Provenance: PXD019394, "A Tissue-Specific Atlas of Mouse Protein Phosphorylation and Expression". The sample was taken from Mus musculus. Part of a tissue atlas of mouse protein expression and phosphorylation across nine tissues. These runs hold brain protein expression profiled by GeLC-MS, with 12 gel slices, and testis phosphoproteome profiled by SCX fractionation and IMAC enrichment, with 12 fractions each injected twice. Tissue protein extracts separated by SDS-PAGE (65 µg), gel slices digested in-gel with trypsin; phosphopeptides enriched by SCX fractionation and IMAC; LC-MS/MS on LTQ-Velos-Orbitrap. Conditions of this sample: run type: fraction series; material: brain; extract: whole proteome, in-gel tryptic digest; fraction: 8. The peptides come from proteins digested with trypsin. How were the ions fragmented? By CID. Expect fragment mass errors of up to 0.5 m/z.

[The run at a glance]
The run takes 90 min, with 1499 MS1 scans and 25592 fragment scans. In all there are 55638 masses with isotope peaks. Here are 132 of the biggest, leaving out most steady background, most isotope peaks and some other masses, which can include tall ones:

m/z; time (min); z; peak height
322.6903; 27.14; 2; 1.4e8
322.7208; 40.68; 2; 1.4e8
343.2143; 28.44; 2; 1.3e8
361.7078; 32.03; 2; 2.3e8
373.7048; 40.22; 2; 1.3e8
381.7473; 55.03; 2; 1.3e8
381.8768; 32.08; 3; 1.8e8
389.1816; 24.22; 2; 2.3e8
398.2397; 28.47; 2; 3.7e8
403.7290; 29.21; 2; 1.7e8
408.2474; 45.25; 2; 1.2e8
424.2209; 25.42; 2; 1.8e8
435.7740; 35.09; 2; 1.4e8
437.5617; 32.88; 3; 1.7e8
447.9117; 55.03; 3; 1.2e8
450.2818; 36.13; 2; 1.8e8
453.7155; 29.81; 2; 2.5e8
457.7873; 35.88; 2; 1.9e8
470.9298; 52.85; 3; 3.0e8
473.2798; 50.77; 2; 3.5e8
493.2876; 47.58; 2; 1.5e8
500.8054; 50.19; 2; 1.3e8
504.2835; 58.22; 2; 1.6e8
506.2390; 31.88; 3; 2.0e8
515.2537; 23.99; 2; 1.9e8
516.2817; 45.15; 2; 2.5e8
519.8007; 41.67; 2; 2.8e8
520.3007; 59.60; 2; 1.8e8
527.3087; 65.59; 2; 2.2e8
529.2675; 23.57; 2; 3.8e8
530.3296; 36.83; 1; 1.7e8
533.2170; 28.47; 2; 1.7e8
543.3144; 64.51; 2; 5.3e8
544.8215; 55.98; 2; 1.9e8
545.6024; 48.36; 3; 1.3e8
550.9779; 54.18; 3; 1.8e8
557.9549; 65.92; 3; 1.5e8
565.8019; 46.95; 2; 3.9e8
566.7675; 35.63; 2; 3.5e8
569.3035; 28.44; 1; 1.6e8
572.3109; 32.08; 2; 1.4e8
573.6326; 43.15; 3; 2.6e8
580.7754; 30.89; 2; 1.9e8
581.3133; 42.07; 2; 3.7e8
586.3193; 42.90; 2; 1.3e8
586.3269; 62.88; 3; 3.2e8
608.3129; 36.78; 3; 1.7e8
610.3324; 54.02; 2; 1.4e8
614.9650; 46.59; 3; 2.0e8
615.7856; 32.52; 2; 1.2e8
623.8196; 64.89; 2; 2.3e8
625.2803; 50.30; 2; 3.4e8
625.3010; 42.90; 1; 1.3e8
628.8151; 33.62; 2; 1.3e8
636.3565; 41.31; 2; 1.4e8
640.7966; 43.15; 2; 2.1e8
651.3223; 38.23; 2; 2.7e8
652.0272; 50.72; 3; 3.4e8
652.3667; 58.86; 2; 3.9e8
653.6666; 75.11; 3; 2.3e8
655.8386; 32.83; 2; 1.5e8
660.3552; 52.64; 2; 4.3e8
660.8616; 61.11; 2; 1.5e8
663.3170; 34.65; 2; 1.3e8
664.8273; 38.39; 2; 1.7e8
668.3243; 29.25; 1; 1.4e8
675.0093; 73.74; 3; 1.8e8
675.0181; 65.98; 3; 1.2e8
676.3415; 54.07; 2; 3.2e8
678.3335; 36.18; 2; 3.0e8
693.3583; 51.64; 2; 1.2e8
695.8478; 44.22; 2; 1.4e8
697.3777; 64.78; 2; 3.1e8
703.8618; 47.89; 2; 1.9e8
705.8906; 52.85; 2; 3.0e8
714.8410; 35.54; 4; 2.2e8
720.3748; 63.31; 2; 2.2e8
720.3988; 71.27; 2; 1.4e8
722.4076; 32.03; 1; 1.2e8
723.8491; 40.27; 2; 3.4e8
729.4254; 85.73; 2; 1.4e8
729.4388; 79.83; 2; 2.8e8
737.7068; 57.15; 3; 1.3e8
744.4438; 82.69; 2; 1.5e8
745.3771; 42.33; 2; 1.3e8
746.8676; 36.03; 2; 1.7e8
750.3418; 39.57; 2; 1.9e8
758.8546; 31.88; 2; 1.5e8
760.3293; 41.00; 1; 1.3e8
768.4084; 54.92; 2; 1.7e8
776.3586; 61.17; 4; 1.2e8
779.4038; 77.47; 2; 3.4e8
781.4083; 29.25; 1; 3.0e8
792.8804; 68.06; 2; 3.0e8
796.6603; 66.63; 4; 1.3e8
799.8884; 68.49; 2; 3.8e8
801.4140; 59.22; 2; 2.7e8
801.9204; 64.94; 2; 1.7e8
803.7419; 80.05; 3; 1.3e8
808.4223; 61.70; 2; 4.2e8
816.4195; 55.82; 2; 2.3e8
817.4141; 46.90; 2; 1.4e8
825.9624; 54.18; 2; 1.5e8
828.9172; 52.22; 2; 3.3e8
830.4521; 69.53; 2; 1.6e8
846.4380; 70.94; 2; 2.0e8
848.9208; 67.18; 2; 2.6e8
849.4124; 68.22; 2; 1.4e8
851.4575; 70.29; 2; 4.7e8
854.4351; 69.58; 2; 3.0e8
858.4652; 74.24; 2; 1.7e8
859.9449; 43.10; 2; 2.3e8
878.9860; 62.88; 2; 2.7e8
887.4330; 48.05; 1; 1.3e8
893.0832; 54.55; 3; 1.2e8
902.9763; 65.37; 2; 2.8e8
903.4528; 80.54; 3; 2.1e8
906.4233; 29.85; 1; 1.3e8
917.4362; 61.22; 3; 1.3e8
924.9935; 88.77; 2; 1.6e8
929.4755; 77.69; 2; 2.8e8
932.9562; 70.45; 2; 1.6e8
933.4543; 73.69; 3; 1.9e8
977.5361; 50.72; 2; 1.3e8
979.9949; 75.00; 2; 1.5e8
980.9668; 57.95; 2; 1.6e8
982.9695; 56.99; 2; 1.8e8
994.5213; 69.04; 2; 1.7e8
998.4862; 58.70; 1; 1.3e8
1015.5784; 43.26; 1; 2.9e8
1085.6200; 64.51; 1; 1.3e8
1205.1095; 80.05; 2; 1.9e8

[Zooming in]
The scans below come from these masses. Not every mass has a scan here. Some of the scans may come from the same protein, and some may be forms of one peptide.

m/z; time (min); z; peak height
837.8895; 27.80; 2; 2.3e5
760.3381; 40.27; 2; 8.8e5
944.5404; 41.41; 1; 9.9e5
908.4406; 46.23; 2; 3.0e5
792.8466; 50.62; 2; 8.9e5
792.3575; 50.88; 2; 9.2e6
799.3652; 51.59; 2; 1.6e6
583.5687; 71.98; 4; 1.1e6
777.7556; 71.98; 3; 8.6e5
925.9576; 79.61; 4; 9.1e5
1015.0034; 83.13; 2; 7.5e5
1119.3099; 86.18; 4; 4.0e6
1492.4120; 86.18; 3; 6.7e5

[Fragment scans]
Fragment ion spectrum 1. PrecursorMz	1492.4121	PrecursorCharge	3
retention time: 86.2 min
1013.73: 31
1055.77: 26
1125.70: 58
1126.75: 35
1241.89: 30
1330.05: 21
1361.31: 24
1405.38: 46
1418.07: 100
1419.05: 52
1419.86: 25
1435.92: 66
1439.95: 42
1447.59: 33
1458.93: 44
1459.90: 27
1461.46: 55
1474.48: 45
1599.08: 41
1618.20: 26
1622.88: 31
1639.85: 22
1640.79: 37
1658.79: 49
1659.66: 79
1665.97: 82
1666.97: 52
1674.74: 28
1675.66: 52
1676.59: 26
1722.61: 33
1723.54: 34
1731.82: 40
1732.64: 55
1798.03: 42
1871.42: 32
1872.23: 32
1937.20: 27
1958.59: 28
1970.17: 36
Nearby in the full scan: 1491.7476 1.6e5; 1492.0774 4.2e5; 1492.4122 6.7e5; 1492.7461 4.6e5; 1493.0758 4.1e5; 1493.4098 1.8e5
Labelled peaks: 1013.73 y8; 1241.89 y10; 1599.08 y14; 1418.07 y25 2+; 1658.79 y30 2+; 1798.03 y32 2+; 1871.42 y33 2+; 1639.85 b14; 1330.05 b23 2+; 1674.74 b30 2+; 1731.82 b31 2+; 1055.77 b18-H2O 2+
Peptide: ELSHHEFFMPGLVDTHIHAPQYAFAGSNVDLPLLEWLN[Deamidated]K with an M+1 precursor (weak); ELSHHEFFMPGLVDTHIHAPQYAFAGSN[Deamidated]VDLPLLEWLNK with an M+1 precursor (very weak)
From: Guanine deaminase (Gda, Q9R111), if the peptide is right

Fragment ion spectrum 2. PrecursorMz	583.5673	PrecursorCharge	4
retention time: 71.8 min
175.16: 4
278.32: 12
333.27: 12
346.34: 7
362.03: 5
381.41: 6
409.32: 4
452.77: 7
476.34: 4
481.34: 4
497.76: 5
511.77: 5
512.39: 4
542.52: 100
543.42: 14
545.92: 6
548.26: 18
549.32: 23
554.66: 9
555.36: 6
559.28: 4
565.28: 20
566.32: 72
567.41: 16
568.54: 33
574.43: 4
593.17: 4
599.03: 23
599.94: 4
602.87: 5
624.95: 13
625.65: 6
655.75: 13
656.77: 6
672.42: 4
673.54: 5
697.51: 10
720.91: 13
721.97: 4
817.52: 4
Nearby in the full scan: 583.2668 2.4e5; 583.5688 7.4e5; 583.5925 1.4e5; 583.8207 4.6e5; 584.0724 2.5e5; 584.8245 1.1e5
Labelled peaks: 175.16 y1; 542.52 y9 2+; 599.03 y10 2+; 655.75 y11 2+; 720.91 y12 2+; 511.77 b9 2+; 568.54 b10 2+; 624.95 b11 2+
Peptide: LEAVHEVLMLLPPAHYETLR (strong)
From: Beta-chimaerin (Chn2, Q80XD1)

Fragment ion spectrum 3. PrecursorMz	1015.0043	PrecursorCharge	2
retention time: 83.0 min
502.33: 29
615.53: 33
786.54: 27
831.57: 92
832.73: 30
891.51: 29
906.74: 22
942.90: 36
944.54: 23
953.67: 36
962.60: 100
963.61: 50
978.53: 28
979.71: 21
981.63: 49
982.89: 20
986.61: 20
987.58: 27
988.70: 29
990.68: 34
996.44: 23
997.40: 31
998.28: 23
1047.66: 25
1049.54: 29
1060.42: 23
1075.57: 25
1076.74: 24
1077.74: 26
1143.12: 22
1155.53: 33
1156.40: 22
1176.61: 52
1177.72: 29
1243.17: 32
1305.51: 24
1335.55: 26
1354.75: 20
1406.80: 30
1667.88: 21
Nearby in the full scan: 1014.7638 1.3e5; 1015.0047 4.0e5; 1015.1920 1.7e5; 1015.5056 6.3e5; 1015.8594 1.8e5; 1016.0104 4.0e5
Labelled peaks: 502.33 y5; 615.53 y6; 831.57 y8; 962.60 y9; 1075.57 y10; 1176.61 y11; 1406.80 y13; 1667.88 y15; 944.54 y9-H2O; 1049.54 b9-H2O; 832.73 y8 M+1; 963.61 y9 M+1; 1177.72 y11 M+1
Peptide: FTLSC[Propionamide]TETLMSELGNIAK (moderate)
From: Guanine deaminase (Gda, Q9R111), if the peptide is right

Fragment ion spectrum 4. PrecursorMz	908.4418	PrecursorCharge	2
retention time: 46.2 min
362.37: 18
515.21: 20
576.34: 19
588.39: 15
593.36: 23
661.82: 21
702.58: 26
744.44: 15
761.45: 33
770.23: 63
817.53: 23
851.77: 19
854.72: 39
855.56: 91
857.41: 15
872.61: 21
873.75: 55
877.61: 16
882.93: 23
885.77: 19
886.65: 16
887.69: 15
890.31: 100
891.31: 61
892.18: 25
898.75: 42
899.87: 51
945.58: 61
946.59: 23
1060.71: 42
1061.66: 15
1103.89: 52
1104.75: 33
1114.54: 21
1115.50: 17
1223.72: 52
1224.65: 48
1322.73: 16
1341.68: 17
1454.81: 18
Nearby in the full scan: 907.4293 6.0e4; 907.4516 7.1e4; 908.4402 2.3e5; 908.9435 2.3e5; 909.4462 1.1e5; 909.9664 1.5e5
Labelled peaks: 362.37 y3; 588.39 y5; 702.58 y6; 817.53 y7; 945.58 y8; 1060.71 y9; 1223.72 y10; 1322.73 y11; 661.82 y11 2+; 770.23 y13 2+; 851.77 y14 2+; 593.36 b5; 1114.54 b9; 1341.68 b11; 1454.81 b12; 576.34 b5-NH3; 899.87 precursor-H2O 2+; 946.59 y8 M+1; 1061.66 y9 M+1; 1115.50 b9 M+1; 1224.65 y10 M+1
Peptide: NYTDVYDKN[Deamidated]NLLTNK (strong)
From: Guanine deaminase (Gda, Q9R111)

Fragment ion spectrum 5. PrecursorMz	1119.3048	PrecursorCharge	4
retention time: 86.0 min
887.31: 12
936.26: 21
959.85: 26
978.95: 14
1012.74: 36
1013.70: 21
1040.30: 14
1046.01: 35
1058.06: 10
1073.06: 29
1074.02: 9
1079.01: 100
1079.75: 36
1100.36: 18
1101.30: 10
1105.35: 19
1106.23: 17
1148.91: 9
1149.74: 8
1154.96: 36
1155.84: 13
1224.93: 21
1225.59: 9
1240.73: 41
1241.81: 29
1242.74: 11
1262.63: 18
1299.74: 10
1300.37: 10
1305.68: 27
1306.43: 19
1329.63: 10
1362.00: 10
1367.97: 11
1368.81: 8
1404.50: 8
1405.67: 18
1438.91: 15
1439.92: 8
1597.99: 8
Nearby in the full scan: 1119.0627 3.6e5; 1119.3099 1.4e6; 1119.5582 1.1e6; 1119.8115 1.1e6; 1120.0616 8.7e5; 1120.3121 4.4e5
Labelled peaks: 1012.74 y8; 1240.73 y10; 1597.99 y14; 1329.63 b23 2+; 1438.91 b25 2+; 1079.01 b29 3+; 1154.96 b31 3+; 1224.93 b33 3+; 1262.63 b34 3+; 1013.70 y8 M+1; 1241.81 y10 M+1
Peptide: ELSHHEFFMPGLVDTHIHAPQYAFAGSNVDLPLLEWLNK with an M+1 precursor (weak); ELSHHEFFMPGLVDTHIHAPQYAFAGSN[Deamidated]VDLPLLEWLNK (very weak); ELSHHEFFMPGLVDTHIHAPQYAFAGSNVDLPLLEWLN[Deamidated]K (very weak); ELSHHEFFMPGLVDTHIHAPQ[Deamidated]YAFAGSNVDLPLLEWLNK (very weak)
From: Guanine deaminase (Gda, Q9R111), if the peptide is right

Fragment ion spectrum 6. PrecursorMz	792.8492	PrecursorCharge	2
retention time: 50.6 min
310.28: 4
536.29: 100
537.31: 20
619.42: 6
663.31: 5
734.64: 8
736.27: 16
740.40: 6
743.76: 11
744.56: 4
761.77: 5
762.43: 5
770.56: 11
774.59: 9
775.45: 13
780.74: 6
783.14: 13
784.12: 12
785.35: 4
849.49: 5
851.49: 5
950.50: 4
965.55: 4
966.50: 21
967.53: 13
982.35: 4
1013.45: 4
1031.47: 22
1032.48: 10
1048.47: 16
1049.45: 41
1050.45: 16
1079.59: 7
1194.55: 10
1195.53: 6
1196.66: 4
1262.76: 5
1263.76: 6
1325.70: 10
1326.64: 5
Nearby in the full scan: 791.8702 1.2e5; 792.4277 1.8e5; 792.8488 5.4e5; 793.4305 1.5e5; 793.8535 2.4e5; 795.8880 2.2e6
Labelled peaks: 310.28 y2; 536.29 y4; 736.27 y6; 851.49 y7; 966.50 y8; 1079.59 y9; 1194.55 y10; 1325.70 y11; 663.31 y11 2+; 743.76 y12 2+; 619.42 b5; 849.49 b7; 950.50 b8; 1049.45 b9; 1031.47 b9-H2O; 734.64 y12-H2O 2+ or b6; 537.31 y4 M+1; 967.53 y8 M+1; 1050.45 b9 M+1; 1195.53 y10 M+1; 1326.64 y11 M+1
Peptide: VC[Carbamidomethyl]MDLN[Deamidated]DTVPEYK (very strong)
From: Guanine deaminase (Gda, Q9R111)

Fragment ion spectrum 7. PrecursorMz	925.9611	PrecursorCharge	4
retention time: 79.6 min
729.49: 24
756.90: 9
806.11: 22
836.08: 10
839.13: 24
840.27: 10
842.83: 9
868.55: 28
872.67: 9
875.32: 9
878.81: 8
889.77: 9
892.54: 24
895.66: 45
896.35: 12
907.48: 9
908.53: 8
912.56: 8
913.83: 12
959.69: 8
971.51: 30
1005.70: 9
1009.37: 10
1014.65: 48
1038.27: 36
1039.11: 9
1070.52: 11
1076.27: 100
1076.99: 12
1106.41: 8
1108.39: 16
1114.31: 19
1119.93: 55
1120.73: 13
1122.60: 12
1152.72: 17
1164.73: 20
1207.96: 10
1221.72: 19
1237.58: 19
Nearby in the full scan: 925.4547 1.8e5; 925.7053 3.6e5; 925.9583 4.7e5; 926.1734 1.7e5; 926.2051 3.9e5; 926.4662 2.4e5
Labelled peaks: 1106.41 y19 2+; 1207.96 y21 2+; 895.66 y24 3+; 971.51 y26 3+; 1014.65 y27 3+; 1038.27 y28 3+; 1076.27 y29 3+; 1119.93 y30 3+
Peptide: DNLMNAENLGIVFGPTLMRPPEDSTLTTLHDMR with an M+2 precursor (very weak)
From: Beta-chimaerin (Chn2, Q80XD1), if the peptide is right

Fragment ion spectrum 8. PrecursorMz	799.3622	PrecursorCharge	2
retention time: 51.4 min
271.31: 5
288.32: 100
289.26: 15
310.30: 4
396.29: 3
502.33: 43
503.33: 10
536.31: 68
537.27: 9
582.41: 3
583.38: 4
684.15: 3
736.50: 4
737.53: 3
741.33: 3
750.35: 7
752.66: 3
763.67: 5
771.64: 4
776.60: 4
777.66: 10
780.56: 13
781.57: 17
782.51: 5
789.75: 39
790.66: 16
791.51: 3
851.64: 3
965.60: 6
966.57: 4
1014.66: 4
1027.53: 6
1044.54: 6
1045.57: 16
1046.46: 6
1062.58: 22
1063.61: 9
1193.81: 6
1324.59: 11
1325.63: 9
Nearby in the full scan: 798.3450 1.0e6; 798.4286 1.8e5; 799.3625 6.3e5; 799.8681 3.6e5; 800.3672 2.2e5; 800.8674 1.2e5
Compared with scan 6, the neutral mass is about 13.03 Da heavier. Recurring here: scan 6's y2, y4, y6 and y7. Shifted by that mass: that scan's b9 to 1062.58.
Labelled peaks: 310.30 y2; 536.31 y4; 736.50 y6; 851.64 y7; 965.60 y8; 1193.81 y10; 1324.59 y11; 1062.58 b9; 502.33 b4-H2O; 1044.54 b9-H2O; 1045.57 b9-NH3; 503.33 b4-H2O M+1; 537.27 y4 M+1; 966.57 y8 M+1; 1046.46 b9-NH3 M+1; 1063.61 b9 M+1; 1325.63 y11 M+1
Peptide: VC[Propionamide]MDLNDTVPEYK (moderate)
From: Guanine deaminase (Gda, Q9R111), if the peptide is right

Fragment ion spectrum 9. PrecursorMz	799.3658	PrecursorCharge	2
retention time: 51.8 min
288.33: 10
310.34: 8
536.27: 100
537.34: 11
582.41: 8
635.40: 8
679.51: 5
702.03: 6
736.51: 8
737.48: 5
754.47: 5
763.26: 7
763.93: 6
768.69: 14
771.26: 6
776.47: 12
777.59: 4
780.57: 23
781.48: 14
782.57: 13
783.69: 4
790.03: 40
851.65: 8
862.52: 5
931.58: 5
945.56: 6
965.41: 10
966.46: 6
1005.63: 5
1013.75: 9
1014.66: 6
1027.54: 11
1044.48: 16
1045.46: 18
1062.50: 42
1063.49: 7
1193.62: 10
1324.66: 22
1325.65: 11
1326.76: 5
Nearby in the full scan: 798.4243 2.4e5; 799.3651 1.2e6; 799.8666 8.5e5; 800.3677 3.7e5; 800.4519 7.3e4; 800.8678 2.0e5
Compared with scan 6, this peptide measures about 13.03 Da heavier. The peaks in common include scan 6's y2, y4 and y6. Shifted by that mass: that scan's b7 to 862.52, b9 to 1062.50.
Labelled peaks: 310.34 y2; 536.27 y4; 635.40 y5; 736.51 y6; 965.41 y8; 1193.62 y10; 1324.66 y11; 862.52 b7; 1062.50 b9; 945.56 b8-H2O; 1044.48 b9-H2O; 1045.46 b9-NH3; 790.03 precursor-H2O 2+; 537.34 y4 M+1; 737.48 y6 M+1; 966.46 y8 M+1; 1063.49 b9 M+1; 1325.65 y11 M+1
Peptide: VC[Propionamide]MDLNDTVPEYK (moderate)
From: Guanine deaminase (Gda, Q9R111), if the peptide is right

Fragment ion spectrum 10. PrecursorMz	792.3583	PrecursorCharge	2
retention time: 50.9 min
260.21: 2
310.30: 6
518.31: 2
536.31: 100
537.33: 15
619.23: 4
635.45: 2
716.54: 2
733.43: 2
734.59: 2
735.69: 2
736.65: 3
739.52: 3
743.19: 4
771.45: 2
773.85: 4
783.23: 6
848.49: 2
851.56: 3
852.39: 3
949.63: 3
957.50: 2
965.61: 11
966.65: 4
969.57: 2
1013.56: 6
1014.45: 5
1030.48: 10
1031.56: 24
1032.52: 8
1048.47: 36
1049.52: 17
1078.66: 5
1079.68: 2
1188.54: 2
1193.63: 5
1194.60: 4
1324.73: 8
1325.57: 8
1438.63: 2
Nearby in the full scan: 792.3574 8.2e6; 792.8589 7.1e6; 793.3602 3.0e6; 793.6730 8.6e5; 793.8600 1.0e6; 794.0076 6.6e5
Relative to scan 6, this peptide measures about 0.98 Da lighter. The peaks in common include that scan's b5, y2, y4 and y7.
Labelled peaks: 310.30 y2; 536.31 y4; 635.45 y5; 851.56 y7; 965.61 y8; 1078.66 y9; 1193.63 y10; 1324.73 y11; 743.19 y12 2+; 260.21 b2; 619.23 b5; 733.43 b6; 848.49 b7; 949.63 b8; 1048.47 b9; 518.31 y4-H2O; 1030.48 b9-H2O; 1031.56 b9-NH3; 537.33 y4 M+1; 966.65 y8 M+1; 1032.52 b9-NH3 M+1; 1049.52 b9 M+1; 1079.68 y9 M+1; 1194.60 y10 M+1; 1325.57 y11 M+1
Peptide: VC[Carbamidomethyl]MDLNDTVPEYK (very strong)
From: Guanine deaminase (Gda, Q9R111)

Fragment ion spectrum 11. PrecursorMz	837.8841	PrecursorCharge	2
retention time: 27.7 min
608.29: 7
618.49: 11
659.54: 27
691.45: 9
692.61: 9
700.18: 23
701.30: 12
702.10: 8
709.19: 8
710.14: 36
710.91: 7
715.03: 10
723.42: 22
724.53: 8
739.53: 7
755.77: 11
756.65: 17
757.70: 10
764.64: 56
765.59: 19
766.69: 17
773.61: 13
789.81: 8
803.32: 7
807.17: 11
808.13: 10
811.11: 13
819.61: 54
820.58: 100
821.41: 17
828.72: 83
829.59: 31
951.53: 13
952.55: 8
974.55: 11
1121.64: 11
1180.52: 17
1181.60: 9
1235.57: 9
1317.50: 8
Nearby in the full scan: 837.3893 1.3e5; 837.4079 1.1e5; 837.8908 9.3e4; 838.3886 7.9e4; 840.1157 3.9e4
Labelled peaks: 951.53 y7; 1180.52 y9; 1317.50 y10; 659.54 y10 2+; 710.14 y11 2+; 608.29 b6; 723.42 b7; 974.55 b9; 1121.64 b10; 1235.57 b11; 618.49 b11 2+; 764.64 b13 2+; 828.72 precursor-H2O 2+; 724.53 b7 M+1; 952.55 y7 M+1; 1181.60 y9 M+1
Peptide: AALTHNDNHFNYEK with an M+1 precursor (very strong)
From: Beta-chimaerin (Chn2, Q80XD1)

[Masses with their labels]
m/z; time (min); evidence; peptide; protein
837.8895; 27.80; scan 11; AALTHNDNHFNYEK with an M+1 precursor; Chn2
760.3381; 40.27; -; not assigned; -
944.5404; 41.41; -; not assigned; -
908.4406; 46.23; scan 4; NYTDVYDKN[Deamidated]NLLTNK; Gda
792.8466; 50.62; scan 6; VC[Carbamidomethyl]MDLN[Deamidated]DTVPEYK; Gda
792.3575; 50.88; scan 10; VC[Carbamidomethyl]MDLNDTVPEYK; Gda
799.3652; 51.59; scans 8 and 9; VC[Propionamide]MDLNDTVPEYK (uncertain); Gda, if the peptide is right
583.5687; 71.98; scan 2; LEAVHEVLMLLPPAHYETLR; Chn2
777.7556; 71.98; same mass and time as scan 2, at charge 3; LEAVHEVLMLLPPAHYETLR; Chn2
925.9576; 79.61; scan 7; DNLMNAENLGIVFGPTLMRPPEDSTLTTLHDMR with an M+2 precursor (only a guess); Chn2, if the peptide is right
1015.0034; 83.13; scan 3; FTLSC[Propionamide]TETLMSELGNIAK (uncertain); Gda, if the peptide is right
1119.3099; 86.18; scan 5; ELSHHEFFMPGLVDTHIHAPQYAFAGSNVDLPLLEWLNK with an M+1 precursor (only a guess); Gda, if the peptide is right
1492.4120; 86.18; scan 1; ELSHHEFFMPGLVDTHIHAPQYAFAGSNVDLPLLEWLN[Deamidated]K with an M+1 precursor (only a guess); Gda, if the peptide is right

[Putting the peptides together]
- Scans 2 and 11: 2 peptides of Beta-chimaerin (Chn2, Q80XD1). These scans cover residues 64-77 and 249-268 of its 332 residues. Scan 7 may belong here too.
- Scans 4, 6 and 10: 2 peptides of Guanine deaminase (Gda, Q9R111). These scans cover residues 169-181 and 260-274 of its 454 residues. Scans 1, 3, 5, 8 and 9 may belong here too.